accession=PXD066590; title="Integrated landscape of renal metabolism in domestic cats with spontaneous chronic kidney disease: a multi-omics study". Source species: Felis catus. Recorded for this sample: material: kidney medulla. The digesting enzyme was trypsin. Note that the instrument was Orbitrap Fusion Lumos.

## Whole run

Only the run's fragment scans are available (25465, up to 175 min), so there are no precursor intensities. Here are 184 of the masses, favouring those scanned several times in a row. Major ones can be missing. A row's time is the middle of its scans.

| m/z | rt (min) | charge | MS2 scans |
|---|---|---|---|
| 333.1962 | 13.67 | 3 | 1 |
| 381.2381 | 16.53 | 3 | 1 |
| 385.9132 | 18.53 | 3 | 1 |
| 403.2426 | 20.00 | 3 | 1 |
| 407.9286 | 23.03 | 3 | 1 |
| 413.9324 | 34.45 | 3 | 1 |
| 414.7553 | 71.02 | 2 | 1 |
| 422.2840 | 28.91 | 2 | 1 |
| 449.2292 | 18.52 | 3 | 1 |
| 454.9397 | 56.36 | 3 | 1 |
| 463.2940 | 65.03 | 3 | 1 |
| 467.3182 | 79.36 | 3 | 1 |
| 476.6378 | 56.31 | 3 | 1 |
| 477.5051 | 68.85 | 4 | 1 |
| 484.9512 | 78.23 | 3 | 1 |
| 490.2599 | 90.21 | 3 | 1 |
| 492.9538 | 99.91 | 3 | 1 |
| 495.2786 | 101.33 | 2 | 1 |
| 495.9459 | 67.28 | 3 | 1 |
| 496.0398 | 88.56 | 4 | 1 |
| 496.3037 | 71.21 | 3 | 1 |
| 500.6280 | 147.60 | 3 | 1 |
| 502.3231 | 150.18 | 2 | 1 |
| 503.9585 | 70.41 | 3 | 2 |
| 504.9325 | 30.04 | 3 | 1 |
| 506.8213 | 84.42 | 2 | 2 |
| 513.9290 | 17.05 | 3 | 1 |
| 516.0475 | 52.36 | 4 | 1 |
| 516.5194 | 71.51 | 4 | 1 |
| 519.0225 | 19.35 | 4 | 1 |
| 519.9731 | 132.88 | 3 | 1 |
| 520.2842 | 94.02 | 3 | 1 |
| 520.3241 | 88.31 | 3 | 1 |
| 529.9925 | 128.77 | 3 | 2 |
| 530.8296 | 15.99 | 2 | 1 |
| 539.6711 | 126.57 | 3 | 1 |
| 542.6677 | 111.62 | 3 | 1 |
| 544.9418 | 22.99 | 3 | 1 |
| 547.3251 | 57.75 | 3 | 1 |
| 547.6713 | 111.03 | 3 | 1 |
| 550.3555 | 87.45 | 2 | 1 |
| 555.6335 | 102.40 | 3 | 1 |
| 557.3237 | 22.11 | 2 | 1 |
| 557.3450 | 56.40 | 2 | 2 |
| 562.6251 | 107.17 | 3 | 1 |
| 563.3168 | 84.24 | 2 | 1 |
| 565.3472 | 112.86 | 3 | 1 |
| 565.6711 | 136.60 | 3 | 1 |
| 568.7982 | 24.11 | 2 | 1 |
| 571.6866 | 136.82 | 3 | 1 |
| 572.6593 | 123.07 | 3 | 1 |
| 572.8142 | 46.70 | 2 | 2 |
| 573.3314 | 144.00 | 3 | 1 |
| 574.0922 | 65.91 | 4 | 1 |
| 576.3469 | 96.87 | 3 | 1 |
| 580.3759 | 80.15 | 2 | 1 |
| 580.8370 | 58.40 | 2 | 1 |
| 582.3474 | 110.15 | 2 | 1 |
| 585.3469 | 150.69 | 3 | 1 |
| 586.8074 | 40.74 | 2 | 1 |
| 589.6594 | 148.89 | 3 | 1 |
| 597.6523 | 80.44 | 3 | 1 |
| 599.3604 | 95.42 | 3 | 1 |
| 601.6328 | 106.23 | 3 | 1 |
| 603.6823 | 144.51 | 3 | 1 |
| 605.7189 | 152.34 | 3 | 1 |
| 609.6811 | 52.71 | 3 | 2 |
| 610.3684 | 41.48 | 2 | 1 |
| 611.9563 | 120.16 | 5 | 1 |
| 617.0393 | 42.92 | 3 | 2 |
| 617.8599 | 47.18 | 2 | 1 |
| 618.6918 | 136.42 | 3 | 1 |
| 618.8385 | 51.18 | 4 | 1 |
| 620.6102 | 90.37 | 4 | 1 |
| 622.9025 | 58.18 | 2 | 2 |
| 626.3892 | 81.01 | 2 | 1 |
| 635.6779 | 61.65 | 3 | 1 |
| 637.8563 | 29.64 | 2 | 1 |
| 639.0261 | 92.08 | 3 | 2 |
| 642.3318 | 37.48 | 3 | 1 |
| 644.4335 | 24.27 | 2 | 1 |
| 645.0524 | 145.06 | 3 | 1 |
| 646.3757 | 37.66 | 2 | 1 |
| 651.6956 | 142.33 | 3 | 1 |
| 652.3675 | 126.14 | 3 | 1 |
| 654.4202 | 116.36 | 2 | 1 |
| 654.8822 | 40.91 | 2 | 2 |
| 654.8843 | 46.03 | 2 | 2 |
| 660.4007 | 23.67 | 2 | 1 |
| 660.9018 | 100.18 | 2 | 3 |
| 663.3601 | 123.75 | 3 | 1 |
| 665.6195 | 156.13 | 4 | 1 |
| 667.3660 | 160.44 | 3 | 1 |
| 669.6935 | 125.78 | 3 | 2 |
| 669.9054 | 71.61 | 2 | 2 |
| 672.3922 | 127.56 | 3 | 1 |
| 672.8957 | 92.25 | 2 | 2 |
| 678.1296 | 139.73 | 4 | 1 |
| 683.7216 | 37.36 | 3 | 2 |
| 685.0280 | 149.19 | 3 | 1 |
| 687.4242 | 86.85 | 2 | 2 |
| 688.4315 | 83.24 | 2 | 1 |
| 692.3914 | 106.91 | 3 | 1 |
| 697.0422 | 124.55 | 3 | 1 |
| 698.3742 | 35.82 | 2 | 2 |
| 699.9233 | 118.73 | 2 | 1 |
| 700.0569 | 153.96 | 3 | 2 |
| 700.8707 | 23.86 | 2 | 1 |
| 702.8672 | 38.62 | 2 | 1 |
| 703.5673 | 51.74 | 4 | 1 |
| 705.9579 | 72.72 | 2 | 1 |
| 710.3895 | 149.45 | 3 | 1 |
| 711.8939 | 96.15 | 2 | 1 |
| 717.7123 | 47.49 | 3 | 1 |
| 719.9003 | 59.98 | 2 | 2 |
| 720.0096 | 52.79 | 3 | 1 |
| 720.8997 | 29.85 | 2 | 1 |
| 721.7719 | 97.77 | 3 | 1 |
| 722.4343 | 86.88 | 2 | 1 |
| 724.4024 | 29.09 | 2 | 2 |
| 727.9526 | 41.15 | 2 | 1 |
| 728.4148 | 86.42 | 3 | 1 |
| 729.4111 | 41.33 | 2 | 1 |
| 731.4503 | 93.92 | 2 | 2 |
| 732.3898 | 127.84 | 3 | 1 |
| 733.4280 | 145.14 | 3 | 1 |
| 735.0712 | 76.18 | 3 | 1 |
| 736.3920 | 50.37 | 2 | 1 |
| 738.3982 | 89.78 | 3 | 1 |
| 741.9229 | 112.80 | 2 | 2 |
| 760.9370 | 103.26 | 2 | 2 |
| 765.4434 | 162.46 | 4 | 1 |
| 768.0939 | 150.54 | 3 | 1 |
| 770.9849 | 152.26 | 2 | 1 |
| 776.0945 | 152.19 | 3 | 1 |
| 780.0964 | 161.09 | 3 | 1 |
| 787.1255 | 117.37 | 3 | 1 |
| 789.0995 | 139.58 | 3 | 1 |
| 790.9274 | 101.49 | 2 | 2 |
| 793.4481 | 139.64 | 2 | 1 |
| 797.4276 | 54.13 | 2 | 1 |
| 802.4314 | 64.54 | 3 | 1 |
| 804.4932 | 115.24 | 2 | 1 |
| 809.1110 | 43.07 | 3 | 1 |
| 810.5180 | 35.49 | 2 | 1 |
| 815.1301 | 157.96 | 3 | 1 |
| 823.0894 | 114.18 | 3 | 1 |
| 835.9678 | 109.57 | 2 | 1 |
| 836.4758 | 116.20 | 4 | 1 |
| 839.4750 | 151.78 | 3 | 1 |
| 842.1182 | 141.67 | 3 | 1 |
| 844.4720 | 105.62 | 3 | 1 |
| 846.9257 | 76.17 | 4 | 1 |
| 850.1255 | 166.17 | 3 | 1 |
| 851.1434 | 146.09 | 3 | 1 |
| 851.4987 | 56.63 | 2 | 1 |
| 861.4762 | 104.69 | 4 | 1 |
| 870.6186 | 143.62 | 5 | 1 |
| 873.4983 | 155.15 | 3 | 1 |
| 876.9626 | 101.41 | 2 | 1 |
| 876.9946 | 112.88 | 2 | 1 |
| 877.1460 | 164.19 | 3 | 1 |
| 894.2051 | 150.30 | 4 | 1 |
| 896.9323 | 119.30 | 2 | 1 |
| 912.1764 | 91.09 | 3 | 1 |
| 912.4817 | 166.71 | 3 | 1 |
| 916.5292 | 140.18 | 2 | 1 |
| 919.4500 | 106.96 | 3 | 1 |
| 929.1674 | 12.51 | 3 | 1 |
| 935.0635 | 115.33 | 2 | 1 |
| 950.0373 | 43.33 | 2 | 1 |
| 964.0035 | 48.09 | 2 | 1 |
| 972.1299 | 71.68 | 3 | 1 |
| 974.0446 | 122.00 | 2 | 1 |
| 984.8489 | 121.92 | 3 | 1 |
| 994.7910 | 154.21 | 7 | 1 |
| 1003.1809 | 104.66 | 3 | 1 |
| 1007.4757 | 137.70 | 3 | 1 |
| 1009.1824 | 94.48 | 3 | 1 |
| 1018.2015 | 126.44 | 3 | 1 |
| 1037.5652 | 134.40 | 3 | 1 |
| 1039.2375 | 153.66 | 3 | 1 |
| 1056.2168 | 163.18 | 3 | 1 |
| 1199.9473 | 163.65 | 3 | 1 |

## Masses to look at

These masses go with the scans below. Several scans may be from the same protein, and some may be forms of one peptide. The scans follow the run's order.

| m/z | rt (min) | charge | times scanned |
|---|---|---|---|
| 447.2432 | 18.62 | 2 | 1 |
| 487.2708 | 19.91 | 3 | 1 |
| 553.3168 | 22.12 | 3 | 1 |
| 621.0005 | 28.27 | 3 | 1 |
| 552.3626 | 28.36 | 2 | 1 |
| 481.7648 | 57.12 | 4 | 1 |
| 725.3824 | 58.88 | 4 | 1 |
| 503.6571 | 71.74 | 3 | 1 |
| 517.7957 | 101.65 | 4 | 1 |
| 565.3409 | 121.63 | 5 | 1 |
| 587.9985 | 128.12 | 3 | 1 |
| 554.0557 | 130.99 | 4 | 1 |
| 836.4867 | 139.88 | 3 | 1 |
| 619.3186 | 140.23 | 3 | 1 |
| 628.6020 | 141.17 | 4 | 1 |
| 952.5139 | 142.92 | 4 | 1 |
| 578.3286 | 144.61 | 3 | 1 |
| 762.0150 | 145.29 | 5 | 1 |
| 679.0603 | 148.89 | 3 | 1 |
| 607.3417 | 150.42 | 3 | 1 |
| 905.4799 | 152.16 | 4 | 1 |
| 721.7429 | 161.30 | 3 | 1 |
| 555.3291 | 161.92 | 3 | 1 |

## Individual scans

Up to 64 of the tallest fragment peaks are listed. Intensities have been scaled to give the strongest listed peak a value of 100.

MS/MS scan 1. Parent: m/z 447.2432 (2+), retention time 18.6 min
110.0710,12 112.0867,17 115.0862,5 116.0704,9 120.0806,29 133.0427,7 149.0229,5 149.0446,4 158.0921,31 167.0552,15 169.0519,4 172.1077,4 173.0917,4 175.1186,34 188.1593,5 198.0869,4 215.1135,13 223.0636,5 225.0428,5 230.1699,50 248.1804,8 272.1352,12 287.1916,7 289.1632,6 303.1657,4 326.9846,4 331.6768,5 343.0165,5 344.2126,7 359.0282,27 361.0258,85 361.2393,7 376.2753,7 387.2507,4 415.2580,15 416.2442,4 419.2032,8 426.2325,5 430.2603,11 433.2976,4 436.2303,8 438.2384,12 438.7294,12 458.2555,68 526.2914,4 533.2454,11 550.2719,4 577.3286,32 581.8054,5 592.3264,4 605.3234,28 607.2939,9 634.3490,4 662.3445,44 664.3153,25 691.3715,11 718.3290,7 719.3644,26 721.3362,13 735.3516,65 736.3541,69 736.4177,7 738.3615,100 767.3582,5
Best hit: [+229.1629]-GGNFGGR
Conf.: 85%
Explained peaks:
458.2555	b3
230.1699	intact tag
662.3445	b5
175.1186	y1
577.3286	a4
158.0921	y1-NH3
120.0806	imm F
605.3234	b4
719.3644	b6
112.0867	imm R-NH3
215.1135	y2-NH3
438.7294	p-NH3++
272.1352	y3-NH3
438.2384	p-H2O++
430.2603	a3
691.3715	a6
533.2454	y5-NH3
607.2939	y6
436.2303	y4
419.2032	y4-NH3
344.2126	b2
287.1916	b1
289.1632	y3
634.3490	a5
550.2719	y5

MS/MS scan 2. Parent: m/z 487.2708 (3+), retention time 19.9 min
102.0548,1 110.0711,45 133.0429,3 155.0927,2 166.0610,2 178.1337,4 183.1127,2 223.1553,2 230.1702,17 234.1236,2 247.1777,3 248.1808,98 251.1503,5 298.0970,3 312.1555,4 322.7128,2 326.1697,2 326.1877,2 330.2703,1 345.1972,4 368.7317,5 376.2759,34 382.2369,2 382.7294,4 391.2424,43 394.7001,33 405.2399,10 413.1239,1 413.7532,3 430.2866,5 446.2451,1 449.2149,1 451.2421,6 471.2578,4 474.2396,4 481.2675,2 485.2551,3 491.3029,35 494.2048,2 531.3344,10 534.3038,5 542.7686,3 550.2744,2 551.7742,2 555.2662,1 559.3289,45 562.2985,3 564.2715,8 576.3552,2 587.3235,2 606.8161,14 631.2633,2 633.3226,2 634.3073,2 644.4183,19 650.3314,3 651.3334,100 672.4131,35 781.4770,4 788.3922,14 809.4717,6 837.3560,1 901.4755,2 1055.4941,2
Best hit: [+229.1629]-LSELHC[+57.0215]DK[+229.1629]
Conf.: 99%
Explained peaks:
651.3334	y3
559.3289	b3
110.0711	imm H
491.3029	y2
672.4131	b4
376.2759	y1
394.7001	y4++
644.4183	a4
230.1702	intact tag
788.3922	y4
531.3344	a3
405.2399	b5++
451.2421	y5++
809.4717	b5
430.2866	b2
251.1503	internal LH
781.4770	a5
298.0970	internal HC[+57.0215]
133.0429	imm C(cam)
542.7686	b7++
485.2551	b6++
634.3073	y3-NH3
223.1553	internal LH-CO
326.1697	y3++
901.4755	y5
633.3226	y3-H2O
550.2744	y7-H2O++
481.2675	p-H2O+++
413.1239	internal HC[+57.0215]D
102.0548	imm E

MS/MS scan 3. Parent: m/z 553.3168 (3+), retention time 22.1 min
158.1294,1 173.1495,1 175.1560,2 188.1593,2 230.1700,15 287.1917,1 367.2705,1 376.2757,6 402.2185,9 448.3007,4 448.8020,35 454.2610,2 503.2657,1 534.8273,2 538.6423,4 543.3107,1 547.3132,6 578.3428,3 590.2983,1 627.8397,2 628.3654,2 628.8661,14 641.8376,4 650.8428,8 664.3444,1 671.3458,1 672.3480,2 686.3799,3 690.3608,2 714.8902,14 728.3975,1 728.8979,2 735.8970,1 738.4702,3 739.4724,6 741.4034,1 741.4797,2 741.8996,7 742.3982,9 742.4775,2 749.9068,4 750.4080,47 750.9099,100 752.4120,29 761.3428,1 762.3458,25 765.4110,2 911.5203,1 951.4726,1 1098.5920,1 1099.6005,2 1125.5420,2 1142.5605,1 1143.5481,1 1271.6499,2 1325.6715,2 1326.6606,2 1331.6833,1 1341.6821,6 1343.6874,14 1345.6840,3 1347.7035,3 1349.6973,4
Best hit: [+229.1629]-GDTSGDYK[+229.1629]K[+229.1629]
Conf.: 99%
Explained peaks:
448.8020	y3++
762.3458	b6
230.1700	intact tag
628.8661	y7++
402.2185	b2
547.3132	p-H2O+++
376.2757	y1
641.8376	b8++
578.3428	y6++
686.3799	y8++
534.8273	y5++
590.2983	b4
367.2705	y2++
503.2657	b3
287.1917	b1

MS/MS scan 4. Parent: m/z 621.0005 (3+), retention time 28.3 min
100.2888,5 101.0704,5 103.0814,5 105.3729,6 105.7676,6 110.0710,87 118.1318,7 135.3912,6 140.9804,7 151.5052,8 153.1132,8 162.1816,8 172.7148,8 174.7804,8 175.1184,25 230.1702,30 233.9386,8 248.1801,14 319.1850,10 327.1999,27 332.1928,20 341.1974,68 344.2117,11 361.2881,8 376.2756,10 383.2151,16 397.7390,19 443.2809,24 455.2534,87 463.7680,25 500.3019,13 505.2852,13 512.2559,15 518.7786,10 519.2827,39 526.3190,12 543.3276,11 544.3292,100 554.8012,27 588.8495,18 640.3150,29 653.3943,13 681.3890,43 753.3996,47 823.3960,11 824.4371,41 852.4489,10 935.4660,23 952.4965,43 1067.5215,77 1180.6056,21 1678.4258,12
Best hit: [+229.1629]-NVTHIDQALQEAHR
Conf.: 99%
Explained peaks:
544.3292	b3
110.0710	imm H
455.2534	b6++
1067.5215	y9
341.1974	b4++
753.3996	y6
681.3890	b4
952.4965	y8
824.4371	y7
519.2827	b7++
230.1702	intact tag
640.3150	y5
554.8012	b8++
175.1184	y1
443.2809	b2
935.4660	y8-NH3
1180.6056	y10
332.1928	b4-H2O++
397.7390	b5++
383.2151	y3
512.2559	y4
653.3943	a4
526.3190	b3-H2O
344.2117	b1
101.0704	imm Q

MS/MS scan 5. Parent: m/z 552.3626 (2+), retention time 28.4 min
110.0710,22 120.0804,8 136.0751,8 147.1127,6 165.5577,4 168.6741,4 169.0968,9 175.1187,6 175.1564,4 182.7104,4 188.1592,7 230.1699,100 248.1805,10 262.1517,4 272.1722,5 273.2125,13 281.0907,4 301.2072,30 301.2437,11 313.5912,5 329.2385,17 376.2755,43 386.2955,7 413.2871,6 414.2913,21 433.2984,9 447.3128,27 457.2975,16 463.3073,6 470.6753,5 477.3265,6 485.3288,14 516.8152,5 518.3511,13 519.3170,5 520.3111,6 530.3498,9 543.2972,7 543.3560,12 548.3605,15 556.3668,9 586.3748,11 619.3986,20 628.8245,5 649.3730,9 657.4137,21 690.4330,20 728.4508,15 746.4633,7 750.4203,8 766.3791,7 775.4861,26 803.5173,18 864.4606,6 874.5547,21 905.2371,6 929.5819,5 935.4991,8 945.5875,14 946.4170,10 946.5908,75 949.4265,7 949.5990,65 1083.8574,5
Best hit: [+229.1629]-ALATAAK[+229.1629]
Conf.: 99%
Explained peaks:
230.1699	intact tag
376.2755	y1
301.2072	b1
447.3128	y2
657.4137	b5
414.2913	b2
619.3986	y4
690.4330	y5
803.5173	y6
728.4508	b6
485.3288	b3
273.2125	a1
518.3511	y3
543.3560	p-H2O++
586.3748	b4
386.2955	a2

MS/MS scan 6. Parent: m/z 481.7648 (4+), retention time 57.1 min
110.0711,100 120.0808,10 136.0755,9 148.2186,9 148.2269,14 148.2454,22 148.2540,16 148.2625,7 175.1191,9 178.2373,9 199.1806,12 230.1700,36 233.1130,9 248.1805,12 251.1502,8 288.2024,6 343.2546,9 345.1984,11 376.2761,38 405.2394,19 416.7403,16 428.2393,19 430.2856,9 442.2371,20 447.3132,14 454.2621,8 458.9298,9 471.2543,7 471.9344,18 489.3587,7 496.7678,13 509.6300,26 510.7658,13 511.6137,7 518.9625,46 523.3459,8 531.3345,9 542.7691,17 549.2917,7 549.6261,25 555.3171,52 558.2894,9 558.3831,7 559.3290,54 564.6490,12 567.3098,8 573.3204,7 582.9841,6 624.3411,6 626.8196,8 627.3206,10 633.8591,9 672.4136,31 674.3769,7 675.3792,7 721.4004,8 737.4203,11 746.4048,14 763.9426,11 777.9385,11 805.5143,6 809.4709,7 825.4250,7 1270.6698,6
Relative to scan 2, this peptide measures about 464.24 Da heavier. Recurring here: scan 2's b2, b3, b4, b5, b5++ and b7++. Moved by the same mass, divided by the ion's charge: scan 2's y3++ to 558.2894 (y7++ here), y4++ to 626.8196 (y8++ here).
Best hit: [+229.1629]-LSELHC[+57.0215]DK[+229.1629]LHVD
Conf.: 99%
Explained peaks:
110.0711	imm H
559.3290	b3
518.9625	b9+++
230.1700	intact tag
672.4136	b4
405.2394	b5++
542.7691	b7++
746.4048	internal C[+57.0215]DK[+229.1629]L
564.6490	b10+++
777.9385	b9++
627.3206	y8++ M+1
343.2546	b1
430.2856	b2
531.3345	a3
233.1130	y2
558.2894	y7++
721.4004	b8++
626.8196	y8++
809.4709	b5

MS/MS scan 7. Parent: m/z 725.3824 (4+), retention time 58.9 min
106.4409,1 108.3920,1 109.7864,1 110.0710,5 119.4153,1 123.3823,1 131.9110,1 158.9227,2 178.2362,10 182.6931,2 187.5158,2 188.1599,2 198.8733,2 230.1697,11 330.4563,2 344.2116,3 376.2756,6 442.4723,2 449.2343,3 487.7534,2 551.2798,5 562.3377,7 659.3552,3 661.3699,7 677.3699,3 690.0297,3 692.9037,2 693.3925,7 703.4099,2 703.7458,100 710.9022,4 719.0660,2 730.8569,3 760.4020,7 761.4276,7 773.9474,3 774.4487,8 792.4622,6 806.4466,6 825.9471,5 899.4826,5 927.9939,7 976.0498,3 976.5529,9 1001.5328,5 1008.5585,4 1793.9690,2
Best hit: [+229.1629]-QATETHFGFETVSEEEK[+229.1629]GGK[+229.1629]
Conf.: 99%
Explained peaks:
230.1697	intact tag
927.9939	y13++
661.3699	y8++
761.4276	y10++
760.4020	b5
376.2756	y1
551.2798	b8++
1001.5328	y14++
899.4826	y12++
825.9471	y11++
110.0710	imm H
710.9022	y9++
659.3552	b4
449.2343	b6++
730.8569	b11-H2O++

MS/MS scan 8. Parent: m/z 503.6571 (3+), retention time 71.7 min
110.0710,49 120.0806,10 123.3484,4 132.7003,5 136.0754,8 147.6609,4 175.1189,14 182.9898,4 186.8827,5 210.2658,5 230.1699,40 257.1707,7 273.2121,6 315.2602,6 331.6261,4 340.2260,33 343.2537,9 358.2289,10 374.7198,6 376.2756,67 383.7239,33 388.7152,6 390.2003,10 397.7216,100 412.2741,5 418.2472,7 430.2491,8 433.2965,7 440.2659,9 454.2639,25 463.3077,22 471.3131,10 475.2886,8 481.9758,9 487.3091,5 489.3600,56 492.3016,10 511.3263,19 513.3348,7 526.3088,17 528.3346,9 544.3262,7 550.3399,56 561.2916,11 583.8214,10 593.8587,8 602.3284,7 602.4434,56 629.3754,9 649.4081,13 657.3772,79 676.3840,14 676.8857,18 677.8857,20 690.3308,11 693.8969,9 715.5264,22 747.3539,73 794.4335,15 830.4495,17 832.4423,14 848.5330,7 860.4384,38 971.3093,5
Best hit: [+229.1629]-QIGEHLLLK[+229.1629]
Conf.: 99%
Explained peaks:
397.7216	b5++
657.3772	b4
376.2756	y1
602.4434	y3
489.3600	y2
110.0710	imm H
230.1699	intact tag
454.2639	b6++
715.5264	y4
794.4335	b5
358.2289	b1
471.3131	b2
528.3346	b3
388.7152	b5-H2O++
Likely co-fragmented peptide: [+229.1629]-AEMEGLVSSK[+229.1629], 3+, precursor 503.62. Ions: b2 430.2491, y2 463.3077, y3 550.3399, b3 561.2916, y4 649.4081, b4 690.3308, b5 747.3539, b6 860.4384

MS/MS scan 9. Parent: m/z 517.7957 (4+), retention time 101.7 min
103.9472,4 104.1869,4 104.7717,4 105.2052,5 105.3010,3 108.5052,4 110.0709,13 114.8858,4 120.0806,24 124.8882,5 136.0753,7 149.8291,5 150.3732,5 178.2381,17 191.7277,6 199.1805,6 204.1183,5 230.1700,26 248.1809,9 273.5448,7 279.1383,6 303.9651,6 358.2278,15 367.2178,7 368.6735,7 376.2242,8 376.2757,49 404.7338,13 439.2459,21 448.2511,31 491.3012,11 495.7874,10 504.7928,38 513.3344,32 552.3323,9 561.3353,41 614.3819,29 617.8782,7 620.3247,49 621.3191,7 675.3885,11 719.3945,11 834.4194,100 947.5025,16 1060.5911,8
Best hit: [+229.1629]-QFDVDILISGHTHK[+229.1629]
Conf.: 99%
Explained peaks:
834.4194	b5
620.3247	b3
376.2757	y1
561.3353	y8++
504.7928	y7++
513.3344	y2
448.2511	y6++
614.3819	y3
230.1700	intact tag
120.0806	imm F
439.2459	y6-H2O++
947.5025	b6
358.2278	b1
110.0709	imm H
404.7338	y5++
719.3945	b4
675.3885	y10++
495.7874	y7-H2O++
552.3323	y8-H2O++
1060.5911	b7
376.2242	y4++
617.8782	y9++
367.2178	y4-H2O++

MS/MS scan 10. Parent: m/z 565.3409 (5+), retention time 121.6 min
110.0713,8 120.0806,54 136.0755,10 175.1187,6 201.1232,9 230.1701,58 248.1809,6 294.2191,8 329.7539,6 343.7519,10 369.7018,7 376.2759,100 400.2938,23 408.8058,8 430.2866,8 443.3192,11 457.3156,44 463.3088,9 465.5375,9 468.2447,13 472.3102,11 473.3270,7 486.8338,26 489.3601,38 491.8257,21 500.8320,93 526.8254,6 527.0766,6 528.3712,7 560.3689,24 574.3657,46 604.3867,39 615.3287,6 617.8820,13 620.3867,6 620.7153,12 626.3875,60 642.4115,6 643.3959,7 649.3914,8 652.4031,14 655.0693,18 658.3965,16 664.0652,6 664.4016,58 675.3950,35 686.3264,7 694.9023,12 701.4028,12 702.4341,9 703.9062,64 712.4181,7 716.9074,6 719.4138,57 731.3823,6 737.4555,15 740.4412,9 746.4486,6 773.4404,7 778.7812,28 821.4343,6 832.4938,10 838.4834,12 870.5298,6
Best hit: [+229.1629]-K[+229.1629]VLNSFSDGLK[+229.1629]NIDDLK[+229.1629]
Conf.: 99%
Explained peaks:
376.2759	y1
500.8320	b5++
703.9062	b9++
626.3875	b11+++
230.1701	intact tag
664.4016	b12+++
719.4138	y4
120.0806	imm F
574.3657	b6++
457.3156	b4++
604.3867	y3
489.3601	y2
675.3950	b8++
778.7812	b15+++
400.2938	b3++
491.8257	b5-H2O++
737.4555	y9++
652.4031	y7++
617.8820	b7++
694.9023	b9-H2O++
701.4028	y4-H2O
838.4834	y11++
472.3102	internal K[+229.1629]N
343.7519	b2++
832.4938	y5
740.4412	b14+++
294.2191	b1++
528.3712	internal GLK[+229.1629]
643.3959	y7-H2O++
642.4115	internal GLK[+229.1629]N

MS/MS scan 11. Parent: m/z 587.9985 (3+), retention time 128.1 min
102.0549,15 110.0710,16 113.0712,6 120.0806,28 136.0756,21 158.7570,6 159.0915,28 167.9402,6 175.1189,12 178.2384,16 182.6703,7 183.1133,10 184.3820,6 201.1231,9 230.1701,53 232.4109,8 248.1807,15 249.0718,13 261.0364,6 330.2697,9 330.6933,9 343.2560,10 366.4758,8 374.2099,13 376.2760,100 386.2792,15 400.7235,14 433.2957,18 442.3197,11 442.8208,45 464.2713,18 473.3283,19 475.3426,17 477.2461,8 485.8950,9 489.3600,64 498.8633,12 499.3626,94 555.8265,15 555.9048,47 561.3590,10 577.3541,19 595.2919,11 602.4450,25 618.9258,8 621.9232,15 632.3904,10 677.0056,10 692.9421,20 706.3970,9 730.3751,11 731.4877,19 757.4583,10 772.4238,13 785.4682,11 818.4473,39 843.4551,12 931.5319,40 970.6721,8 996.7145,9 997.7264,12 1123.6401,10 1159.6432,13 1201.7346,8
Best hit: [+229.1629]-K[+229.1629]ALLLLC[+57.0215]GGEDD
Conf.: 98%
Explained peaks:
499.3626	b5++
230.1701	intact tag
555.9048	b6++
442.8208	b4++
692.9421	b9++
386.2792	b3++
102.0549	imm E
249.0718	y2
997.7264	b5
757.4583	b10++

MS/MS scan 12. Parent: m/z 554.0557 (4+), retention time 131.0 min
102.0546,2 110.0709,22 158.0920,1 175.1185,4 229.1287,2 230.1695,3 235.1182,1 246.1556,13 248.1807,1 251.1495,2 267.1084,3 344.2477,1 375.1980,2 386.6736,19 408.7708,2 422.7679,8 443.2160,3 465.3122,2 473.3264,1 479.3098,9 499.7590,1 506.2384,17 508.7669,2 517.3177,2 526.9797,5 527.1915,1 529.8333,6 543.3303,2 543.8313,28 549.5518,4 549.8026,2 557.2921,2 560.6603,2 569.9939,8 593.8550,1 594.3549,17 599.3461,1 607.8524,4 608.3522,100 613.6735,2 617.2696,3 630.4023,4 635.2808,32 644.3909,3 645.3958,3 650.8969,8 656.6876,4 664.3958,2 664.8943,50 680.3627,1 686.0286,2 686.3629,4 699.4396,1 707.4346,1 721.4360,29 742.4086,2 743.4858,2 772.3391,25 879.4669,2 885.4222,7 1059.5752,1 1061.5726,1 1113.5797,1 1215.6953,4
Best hit: [+229.1629]-K[+229.1629]QELEEILHEMEAR
Conf.: 99%
Explained peaks:
608.3522	b6++
664.8943	b7++
635.2808	y5
721.4360	b8++
543.8313	b5++
772.3391	y6
110.0709	imm H
386.6736	y6++
506.2384	y4
246.1556	y2
479.3098	b4++
569.9939	b10+++
422.7679	b3++
885.4222	y7
526.9797	b9+++
549.5518	p-H2O++++
175.1185	y1
656.6876	b12+++
1215.6953	b6
617.2696	y5-H2O
443.2160	y7++
230.1695	intact tag
267.1084	internal HE
375.1980	y3
549.8026	p-NH3++++
102.0546	imm E
613.6735	b11+++
251.1495	internal LH
229.1287	y2-NH3
158.0920	y1-NH3
527.1915	internal HEME
499.7590	y8++
599.3461	b6-H2O++
680.3627	b13+++

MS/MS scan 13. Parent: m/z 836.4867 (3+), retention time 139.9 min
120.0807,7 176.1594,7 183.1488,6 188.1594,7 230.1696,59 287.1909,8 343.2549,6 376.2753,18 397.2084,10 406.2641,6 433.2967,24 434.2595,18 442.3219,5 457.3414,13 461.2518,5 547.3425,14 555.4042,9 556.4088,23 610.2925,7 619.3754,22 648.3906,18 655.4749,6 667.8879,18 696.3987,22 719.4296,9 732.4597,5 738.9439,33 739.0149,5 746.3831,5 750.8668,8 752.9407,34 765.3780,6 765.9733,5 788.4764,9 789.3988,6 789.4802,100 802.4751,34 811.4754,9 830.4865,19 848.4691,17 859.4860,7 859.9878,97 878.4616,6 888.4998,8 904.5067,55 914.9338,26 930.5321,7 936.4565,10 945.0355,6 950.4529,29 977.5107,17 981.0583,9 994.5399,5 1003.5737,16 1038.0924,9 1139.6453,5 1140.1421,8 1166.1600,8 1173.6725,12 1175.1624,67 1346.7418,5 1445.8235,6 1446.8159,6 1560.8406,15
Best hit: [+229.1629]-GFLTAEEK[+229.1629]GLVN[+0.9840]GLWGK[+229.1629]
Conf.: 99%
Explained peaks:
789.4802	y5
859.9878	b12++
230.1696	intact tag
904.5067	y6
752.9407	b10++
802.4751	b11++
433.2967	y2
619.3754	y3
696.3987	b9++
830.4865	y11++
434.2595	b2
667.8879	b8++
648.3906	b4
376.2753	y1
977.5107	b7
848.4691	b6
1003.5737	y7
547.3425	b3
1173.6725	y9
981.0583	y14++
719.4296	b5
287.1909	b1
888.4998	b13++
930.5321	y13++
120.0807	imm F
406.2641	a2
945.0355	b14++
765.9733	y10++
732.4597	y4

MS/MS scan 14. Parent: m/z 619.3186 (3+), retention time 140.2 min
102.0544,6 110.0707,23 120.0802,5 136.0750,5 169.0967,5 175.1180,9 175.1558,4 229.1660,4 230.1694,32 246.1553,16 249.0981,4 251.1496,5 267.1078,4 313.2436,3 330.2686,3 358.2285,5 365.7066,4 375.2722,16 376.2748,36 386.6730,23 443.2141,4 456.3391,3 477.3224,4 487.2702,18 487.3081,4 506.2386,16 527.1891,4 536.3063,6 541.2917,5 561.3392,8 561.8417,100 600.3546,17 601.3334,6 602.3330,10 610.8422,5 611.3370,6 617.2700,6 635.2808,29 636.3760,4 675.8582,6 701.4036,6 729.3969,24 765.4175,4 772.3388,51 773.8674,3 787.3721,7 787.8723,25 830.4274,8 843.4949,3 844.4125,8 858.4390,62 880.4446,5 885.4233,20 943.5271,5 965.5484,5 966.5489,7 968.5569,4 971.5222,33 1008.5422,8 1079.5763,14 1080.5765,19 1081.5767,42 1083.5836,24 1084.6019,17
Compared with scan 12, the neutral mass is about 357.26 Da lighter. The peaks in common include scan 12's y1, y2, y4, y5, y6, y6++, y7 and y7++. Moved by the same mass: that scan's b6 to 858.4390 (b5 here).
Best hit: [+229.1629]-QELEEILHEMEAR
Conf.: 99%
Explained peaks:
858.4390	b5
772.3388	y6
971.5222	b6
230.1694	intact tag
635.2808	y5
729.3969	b4
110.0707	imm H
386.6730	y6++
885.4233	y7
487.2702	b2
600.3546	b3
1084.6019	b7
246.1553	y2
506.2386	y4
602.3330	b8-H2O++
175.1180	y1
675.8582	b9++
102.0544	imm E
617.2700	y5-H2O
611.3370	b8++
701.4036	a4
943.5271	a6
358.2285	b1
251.1496	internal LH
527.1891	internal HEME
249.0981	internal HE-H2O
443.2141	y7++
267.1078	internal HE

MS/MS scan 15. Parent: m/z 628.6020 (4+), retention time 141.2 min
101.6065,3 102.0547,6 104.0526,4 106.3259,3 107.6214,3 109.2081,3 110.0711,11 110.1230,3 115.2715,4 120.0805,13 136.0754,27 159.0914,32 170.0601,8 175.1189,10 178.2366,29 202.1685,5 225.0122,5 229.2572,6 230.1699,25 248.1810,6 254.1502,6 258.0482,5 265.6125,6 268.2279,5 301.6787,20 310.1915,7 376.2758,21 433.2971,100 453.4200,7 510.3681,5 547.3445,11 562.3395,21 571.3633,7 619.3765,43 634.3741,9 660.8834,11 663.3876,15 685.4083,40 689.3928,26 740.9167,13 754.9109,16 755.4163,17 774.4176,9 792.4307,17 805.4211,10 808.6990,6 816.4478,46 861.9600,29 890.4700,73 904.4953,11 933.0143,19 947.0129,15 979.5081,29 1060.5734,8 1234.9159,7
Best hit: [+229.1629]-GFLSAEEK[+229.1629]GMVN[+0.9840]GLWGK[+229.1629]
Conf.: 98%
Explained peaks:
433.2971	y2
890.4700	b13++
816.4478	b6-H2O
619.3765	y3
159.0914	imm W
861.9600	b12++
689.3928	b9++
230.1699	intact tag
376.2758	y1
301.6787	y3-NH3++
755.4163	b10++ M+1
754.9109	b10++
947.0129	b14++
120.0805	imm F
547.3445	b3
660.8834	b8++
634.3741	b4
310.1915	y3++
102.0547	imm E
104.0526	imm M

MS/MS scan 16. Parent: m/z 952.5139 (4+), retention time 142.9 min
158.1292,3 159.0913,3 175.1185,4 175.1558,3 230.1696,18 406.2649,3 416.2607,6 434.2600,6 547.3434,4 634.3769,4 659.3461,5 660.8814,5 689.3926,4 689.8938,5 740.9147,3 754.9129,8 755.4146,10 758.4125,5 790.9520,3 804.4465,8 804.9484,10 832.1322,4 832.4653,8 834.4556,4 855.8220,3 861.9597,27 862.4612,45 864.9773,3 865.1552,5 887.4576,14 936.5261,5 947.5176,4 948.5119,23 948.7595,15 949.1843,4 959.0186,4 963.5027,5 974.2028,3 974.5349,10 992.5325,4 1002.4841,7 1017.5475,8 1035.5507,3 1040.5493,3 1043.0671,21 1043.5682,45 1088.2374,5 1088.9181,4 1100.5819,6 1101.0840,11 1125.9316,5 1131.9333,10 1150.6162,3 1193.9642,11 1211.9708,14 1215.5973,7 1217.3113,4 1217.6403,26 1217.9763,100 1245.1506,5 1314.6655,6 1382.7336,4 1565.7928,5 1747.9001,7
Against scan 15, this peptide measures about 1295.65 Da heavier. Recurring here: scan 15's b3, b4, b8++, b9++, b10++ and b12++.
Best hit: [+229.1629]-GFLSAEEK[+229.1629]GMVN[+0.9840]GLWGK[+229.1629]VNVDEVGGEALGR
Conf.: 99%
Explained peaks:
1043.5682	y18++ M+1
862.4612	b12++ M+1
861.9597	b12++
1043.0671	y18++
230.1696	intact tag
887.4576	y9
1101.0840	y19++ M+1
755.4146	b10++ M+1
804.9484	b11++ M+1
974.5349	b21+++ M+1
754.9129	b10++
804.4465	b11++
1215.5973	y12
1002.4841	y10
416.2607	y4
1100.5819	y19++
1314.6655	y13
434.2600	b2
660.8814	b8++
689.8938	b9++ M+1
758.4125	y8
963.5027	b7
659.3461	y7
689.3926	b9++
834.4556	b6
175.1185	y1
547.3434	b3
634.3769	b4
864.9773	y15++
159.0913	imm W
406.2649	a2
974.2028	b21+++

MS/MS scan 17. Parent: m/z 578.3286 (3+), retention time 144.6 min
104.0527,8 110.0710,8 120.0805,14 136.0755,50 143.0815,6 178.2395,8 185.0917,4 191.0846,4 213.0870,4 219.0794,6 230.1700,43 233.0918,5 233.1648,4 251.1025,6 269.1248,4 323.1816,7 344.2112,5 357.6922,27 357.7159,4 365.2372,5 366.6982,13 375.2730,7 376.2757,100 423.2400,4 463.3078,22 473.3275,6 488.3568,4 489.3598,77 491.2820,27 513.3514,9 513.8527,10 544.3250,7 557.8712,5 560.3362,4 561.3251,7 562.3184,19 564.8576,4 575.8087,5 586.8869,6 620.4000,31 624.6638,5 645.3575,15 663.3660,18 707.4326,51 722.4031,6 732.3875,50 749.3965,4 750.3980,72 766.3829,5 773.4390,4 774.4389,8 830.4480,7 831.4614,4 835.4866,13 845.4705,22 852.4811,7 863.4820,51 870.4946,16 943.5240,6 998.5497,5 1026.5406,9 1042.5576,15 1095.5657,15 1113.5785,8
Best hit: [+229.1629]-NFATSLYSMIK[+229.1629]
Conf.: 99%
Explained peaks:
376.2757	y1
489.3598	y2
750.3980	b5
707.4326	y4
863.4820	b6
732.3875	b5-H2O
136.0755	imm Y
230.1700	intact tag
620.4000	y3
491.2820	b2
845.4705	b6-H2O
562.3184	b3
663.3660	b4
870.4946	y5
1095.5657	b8-H2O
645.3575	b4-H2O
120.0805	imm F
835.4866	a6
1026.5406	b7
1113.5785	b8
104.0527	imm M
852.4811	y5-H2O
219.0794	internal SM
251.1025	internal YS
722.4031	a5
233.0918	internal YS-H2O
344.2112	b1
998.5497	a7
191.0846	internal SM-CO

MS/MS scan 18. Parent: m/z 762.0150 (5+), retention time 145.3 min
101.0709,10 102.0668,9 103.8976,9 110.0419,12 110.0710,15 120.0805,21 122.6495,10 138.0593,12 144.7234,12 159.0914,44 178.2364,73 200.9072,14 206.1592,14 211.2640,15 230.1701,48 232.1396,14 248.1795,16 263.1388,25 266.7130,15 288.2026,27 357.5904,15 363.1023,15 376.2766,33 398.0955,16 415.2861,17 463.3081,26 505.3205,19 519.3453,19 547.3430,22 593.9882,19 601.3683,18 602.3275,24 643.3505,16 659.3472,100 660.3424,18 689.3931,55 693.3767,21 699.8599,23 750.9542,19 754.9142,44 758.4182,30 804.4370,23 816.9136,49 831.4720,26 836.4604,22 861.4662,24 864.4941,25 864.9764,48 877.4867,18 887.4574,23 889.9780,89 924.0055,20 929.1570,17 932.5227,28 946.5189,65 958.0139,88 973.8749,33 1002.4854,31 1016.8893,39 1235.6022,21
Against scan 16, this peptide measures about 0.99 Da lighter. Shared peaks include that scan's b9++, b10++, b11++, y7, y8, y9, y10 and y15++. Shifted by that mass, divided by the ion's charge: that scan's b12++ to 861.4662, b21+++ to 973.8749.
Best hit: [+229.1629]-GFLSAEEK[+229.1629]GMVNGLWGK[+229.1629]VNVDEVGGEALGR
Conf.: 99%
Explained peaks:
659.3472	y7
889.9780	b13++
958.0139	y16++
946.5189	b14++
689.3931	b9++
864.9764	y15++
230.1701	intact tag
754.9142	b10++
159.0914	imm W
1016.8893	b22+++
973.8749	b21+++
1002.4854	y10
758.4182	y8
831.4720	b17+++
864.4941	b18+++
602.3275	y6
861.4662	b12++
804.4370	b11++
887.4574	y9
836.4604	y14++
547.3430	b3
120.0805	imm F
519.3453	a3
601.3683	internal WGK[+229.1629]
415.2861	internal K[+229.1629]G
232.1396	y2

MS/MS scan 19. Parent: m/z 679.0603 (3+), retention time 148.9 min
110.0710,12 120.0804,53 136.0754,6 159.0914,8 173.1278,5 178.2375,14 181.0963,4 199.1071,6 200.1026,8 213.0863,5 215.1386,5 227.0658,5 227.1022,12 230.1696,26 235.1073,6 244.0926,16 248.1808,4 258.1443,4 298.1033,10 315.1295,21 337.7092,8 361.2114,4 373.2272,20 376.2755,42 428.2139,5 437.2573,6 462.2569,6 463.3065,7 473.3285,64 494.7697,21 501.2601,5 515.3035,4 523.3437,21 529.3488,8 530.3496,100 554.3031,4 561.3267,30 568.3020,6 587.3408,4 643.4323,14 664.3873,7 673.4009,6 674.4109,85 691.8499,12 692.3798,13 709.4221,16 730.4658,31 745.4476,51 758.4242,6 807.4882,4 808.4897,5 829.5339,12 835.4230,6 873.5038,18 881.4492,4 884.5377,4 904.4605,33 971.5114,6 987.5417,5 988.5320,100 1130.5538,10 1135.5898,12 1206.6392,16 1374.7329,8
Best hit: [+229.1629]-MTVLAQDFAVSLGPK[+229.1629]
Conf.: 99%
Explained peaks:
988.5320	b7
530.3496	y3
674.4109	b4
473.3285	y2
120.0804	imm F
745.4476	b5
376.2755	y1
730.4658	y5
561.3267	b3
230.1696	intact tag
315.1295	internal AQD
873.5038	b6
244.0926	internal QD
1206.6392	b9
643.4323	y4
829.5339	y6
1374.7329	b11-H2O
200.1026	internal AQ
462.2569	b2
971.5114	b7-NH3
428.2139	internal LAQD
361.2114	b1
258.1443	internal AVS

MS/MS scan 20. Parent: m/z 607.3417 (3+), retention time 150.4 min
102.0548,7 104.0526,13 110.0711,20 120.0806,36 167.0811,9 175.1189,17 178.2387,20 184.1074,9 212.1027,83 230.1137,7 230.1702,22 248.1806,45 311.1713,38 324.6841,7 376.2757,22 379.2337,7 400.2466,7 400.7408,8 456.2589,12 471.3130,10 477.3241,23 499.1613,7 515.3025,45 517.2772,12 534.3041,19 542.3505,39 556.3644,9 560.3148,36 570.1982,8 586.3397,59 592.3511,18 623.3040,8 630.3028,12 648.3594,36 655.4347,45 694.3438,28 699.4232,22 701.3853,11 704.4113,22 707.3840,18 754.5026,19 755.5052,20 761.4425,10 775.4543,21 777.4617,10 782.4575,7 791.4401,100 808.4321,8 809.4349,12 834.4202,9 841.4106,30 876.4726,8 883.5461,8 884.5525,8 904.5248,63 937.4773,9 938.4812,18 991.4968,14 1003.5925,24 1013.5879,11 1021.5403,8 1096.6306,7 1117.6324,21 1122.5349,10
Best hit: [+229.1629]-LQALVEETFGSQLR
Conf.: 99%
Explained peaks:
655.4347	b4
542.3505	b3
560.3148	y5
120.0806	imm F
230.1702	intact tag
754.5026	b5
707.3840	y6
175.1189	y1
471.3130	b2
937.4773	y8
808.4321	y7
884.5525	b6 M+1
883.5461	b6
102.0548	imm E

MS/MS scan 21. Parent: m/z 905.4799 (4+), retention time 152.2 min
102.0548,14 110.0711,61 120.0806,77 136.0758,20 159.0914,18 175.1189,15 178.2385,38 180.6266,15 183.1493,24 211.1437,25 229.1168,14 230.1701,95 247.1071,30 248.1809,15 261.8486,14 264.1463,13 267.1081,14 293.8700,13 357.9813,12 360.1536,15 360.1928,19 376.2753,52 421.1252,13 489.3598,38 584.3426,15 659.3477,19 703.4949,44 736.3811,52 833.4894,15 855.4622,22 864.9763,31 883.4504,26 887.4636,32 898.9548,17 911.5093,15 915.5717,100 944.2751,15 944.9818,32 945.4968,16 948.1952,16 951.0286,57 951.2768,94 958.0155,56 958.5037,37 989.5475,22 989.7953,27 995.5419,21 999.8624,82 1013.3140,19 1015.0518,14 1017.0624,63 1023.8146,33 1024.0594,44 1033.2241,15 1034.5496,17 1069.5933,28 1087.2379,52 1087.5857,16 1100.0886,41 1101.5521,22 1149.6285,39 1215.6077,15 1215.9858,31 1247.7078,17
Relative to scan 18, the neutral mass is about 187.15 Da lighter. Shared peaks include that scan's y7, y9, y15++ and y16++. Moved by the same mass: scan 18's b3 to 360.1928.
Best hit: [+42.0106]-GFLSAEEK[+229.1629]GMVNGLWGK[+229.1629]VNVDEVGGEALGR
Conf.: 90%
Explained peaks:
230.1701	intact tag
120.0806	imm F
958.0155	y16++
1087.2379	y27+++
1100.0886	y19++
1149.6285	y20++
887.4636	y9
864.9763	y15++
247.1071	b2
1101.5521	y11
659.3477	y7
360.1928	b3
159.0914	imm W
1034.5496	y25+++
175.1189	y1
1215.6077	y12
102.0548	imm E
264.1463	y5-H2O++

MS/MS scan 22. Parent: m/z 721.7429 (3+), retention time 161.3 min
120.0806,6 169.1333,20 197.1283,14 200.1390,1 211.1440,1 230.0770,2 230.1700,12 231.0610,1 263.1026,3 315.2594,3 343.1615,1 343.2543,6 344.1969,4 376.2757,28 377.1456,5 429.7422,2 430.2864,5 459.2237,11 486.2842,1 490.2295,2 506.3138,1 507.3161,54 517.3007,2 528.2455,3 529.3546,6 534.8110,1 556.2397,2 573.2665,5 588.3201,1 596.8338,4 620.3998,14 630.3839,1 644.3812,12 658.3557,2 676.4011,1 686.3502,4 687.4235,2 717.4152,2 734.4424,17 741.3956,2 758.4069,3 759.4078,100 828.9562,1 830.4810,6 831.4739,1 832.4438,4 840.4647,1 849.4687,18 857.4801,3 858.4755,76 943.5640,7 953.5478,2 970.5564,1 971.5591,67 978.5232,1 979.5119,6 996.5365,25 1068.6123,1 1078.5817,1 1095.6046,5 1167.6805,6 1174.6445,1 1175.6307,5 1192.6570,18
Best hit: [+229.1629]-ISVDDVLPVFDNLMK[+229.1629]
Conf.: 99%
Explained peaks:
759.4078	b5
858.4755	b6
971.5591	b7
507.3161	y2
376.2757	y1
996.5365	y6
169.1333	internal PV-CO
849.4687	y5
1192.6570	y8
734.4424	y4
620.3998	y3
197.1283	internal PV
230.1700	intact tag
644.3812	b4
459.2237	internal PVFD
943.5640	a7
979.5119	y6-NH3
120.0806	imm F
343.2543	b1
1167.6805	b9
830.4810	a6
529.3546	b3
1095.6046	y7
1175.6307	y8-NH3
377.1456	internal FDN
430.2864	b2
573.2665	internal PVFDN
686.3502	internal PVFDNL
596.8338	y8++
344.1969	internal PVF
832.4438	y5-NH3
315.2594	a1
263.1026	internal FD
717.4152	y4-NH3
230.0770	internal DN
953.5478	b7-H2O
490.2295	internal FDNL
741.3956	b5-H2O
231.0610	internal DD
1078.5817	y7-NH3
1068.6123	b8
211.1440	internal LP
978.5232	y6-H2O
588.3201	y8-NH3++
343.1615	internal DNL
1174.6445	y8-H2O
840.4647	b6-H2O

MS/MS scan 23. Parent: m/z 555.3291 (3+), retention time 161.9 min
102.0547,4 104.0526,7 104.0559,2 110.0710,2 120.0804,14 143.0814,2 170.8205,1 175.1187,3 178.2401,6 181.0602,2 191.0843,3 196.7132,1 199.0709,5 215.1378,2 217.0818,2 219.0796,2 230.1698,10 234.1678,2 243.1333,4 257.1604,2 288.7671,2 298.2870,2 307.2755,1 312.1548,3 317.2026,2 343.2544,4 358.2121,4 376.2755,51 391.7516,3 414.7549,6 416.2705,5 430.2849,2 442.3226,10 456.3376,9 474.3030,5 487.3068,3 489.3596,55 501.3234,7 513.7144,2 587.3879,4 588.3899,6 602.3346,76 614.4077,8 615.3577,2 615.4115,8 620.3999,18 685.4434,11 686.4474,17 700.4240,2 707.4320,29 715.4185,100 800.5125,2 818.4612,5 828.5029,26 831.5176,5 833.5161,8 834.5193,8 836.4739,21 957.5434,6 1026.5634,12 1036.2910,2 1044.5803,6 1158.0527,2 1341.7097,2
Best hit: [+229.1629]-SVADLIESMLK[+229.1629]
Conf.: 99%
Explained peaks:
715.4185	b5
602.3346	b4
489.3596	y2
376.2755	y1
707.4320	y4
828.5029	b6
836.4739	y5
620.3999	y3
1026.5634	b8-H2O
230.1698	intact tag
104.0526	imm M
1044.5803	b8
957.5434	b7
416.2705	b2
818.4612	y5-H2O
199.0709	internal ES-H2O
102.0547	imm E
243.1333	internal IE
191.0843	internal SM-CO
487.3068	b3
317.2026	b1
800.5125	a6
217.0818	internal ES
219.0796	internal SM
215.1378	internal IE-CO

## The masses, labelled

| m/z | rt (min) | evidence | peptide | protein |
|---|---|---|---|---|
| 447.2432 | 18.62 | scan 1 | [+229.1629]-GGNFGGR | HNRNPA1 |
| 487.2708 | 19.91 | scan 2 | [+229.1629]-LSELHC[+57.0215]DK[+229.1629] | HBB (or a close relative) |
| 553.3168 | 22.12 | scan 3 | [+229.1629]-GDTSGDYK[+229.1629]K[+229.1629] | ANXA5 |
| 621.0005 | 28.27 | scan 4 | [+229.1629]-NVTHIDQALQEAHR | COQ5 |
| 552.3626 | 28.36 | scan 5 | [+229.1629]-ALATAAK[+229.1629] | MYH11 |
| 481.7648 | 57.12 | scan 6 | [+229.1629]-LSELHC[+57.0215]DK[+229.1629]LHVD | HBB (or a close relative) |
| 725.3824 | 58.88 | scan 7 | [+229.1629]-QATETHFGFETVSEEEK[+229.1629]GGK[+229.1629] | COQ5 |
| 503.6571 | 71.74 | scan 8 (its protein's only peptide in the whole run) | [+229.1629]-QIGEHLLLK[+229.1629] | SLC25A46 (rests on one peptide) |
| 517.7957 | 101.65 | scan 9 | [+229.1629]-QFDVDILISGHTHK[+229.1629] | VPS29 |
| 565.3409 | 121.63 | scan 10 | [+229.1629]-K[+229.1629]VLNSFSDGLK[+229.1629]NIDDLK[+229.1629] | HBB (or a close relative) |
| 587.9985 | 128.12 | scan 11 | [+229.1629]-K[+229.1629]ALLLLC[+57.0215]GGEDD | ANXA5 |
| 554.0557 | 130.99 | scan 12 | [+229.1629]-K[+229.1629]QELEEILHEMEAR | MYH11 |
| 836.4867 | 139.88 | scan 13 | [+229.1629]-GFLTAEEK[+229.1629]GLVN[+0.9840]GLWGK[+229.1629] | HBB (or a close relative) |
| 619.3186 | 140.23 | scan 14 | [+229.1629]-QELEEILHEMEAR | MYH11 |
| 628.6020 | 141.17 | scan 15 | [+229.1629]-GFLSAEEK[+229.1629]GMVN[+0.9840]GLWGK[+229.1629] | a variant or close relative of HBB |
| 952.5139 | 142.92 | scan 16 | [+229.1629]-GFLSAEEK[+229.1629]GMVN[+0.9840]GLWGK[+229.1629]VNVDEVGGEALGR | a variant or close relative of HBB |
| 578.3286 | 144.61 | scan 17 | [+229.1629]-NFATSLYSMIK[+229.1629] | ANXA5 |
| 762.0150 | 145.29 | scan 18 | [+229.1629]-GFLSAEEK[+229.1629]GMVNGLWGK[+229.1629]VNVDEVGGEALGR | a variant or close relative of HBB |
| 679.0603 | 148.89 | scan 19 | [+229.1629]-MTVLAQDFAVSLGPK[+229.1629] | Carnitine palmitoyltransferase 1A (A0ABI8ASE5) |
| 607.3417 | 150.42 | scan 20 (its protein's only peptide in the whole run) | [+229.1629]-LQALVEETFGSQLR | EARS2 (rests on one peptide) |
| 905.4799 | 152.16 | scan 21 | [+42.0106]-GFLSAEEK[+229.1629]GMVNGLWGK[+229.1629]VNVDEVGGEALGR | a variant or close relative of HBB |
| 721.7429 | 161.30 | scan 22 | [+229.1629]-ISVDDVLPVFDNLMK[+229.1629] | Cathepsin D (A0ABI7W5T3) |
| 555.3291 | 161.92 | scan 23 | [+229.1629]-SVADLIESMLK[+229.1629] | LDHB |

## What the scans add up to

- Scans 2, 6, 10, 13, 15, 16, 18 and 21: 6 peptides of Hemoglobin subunit beta-A/B (HBB, P07412) or of its close relatives.
- Scans 3, 11 and 17: 3 peptides of Annexin (ANXA5, A0ABI7XV86). These scans cover residues 293-323 of its 323 residues.
- Scans 4 and 7: 2 peptides of 2-methoxy-6-polyprenyl-1,4-benzoquinol methylase, mitochondrial (COQ5, A0ABI8A2C8). These scans cover residues 63-82 and 236-249 of its 342 residues.
- Scans 5, 12 and 14: 3 peptides of Myosin heavy chain 11 (MYH11, A0ABI7XPR3). These scans cover residues 917-930 and 1613-1619 of its 1972 residues.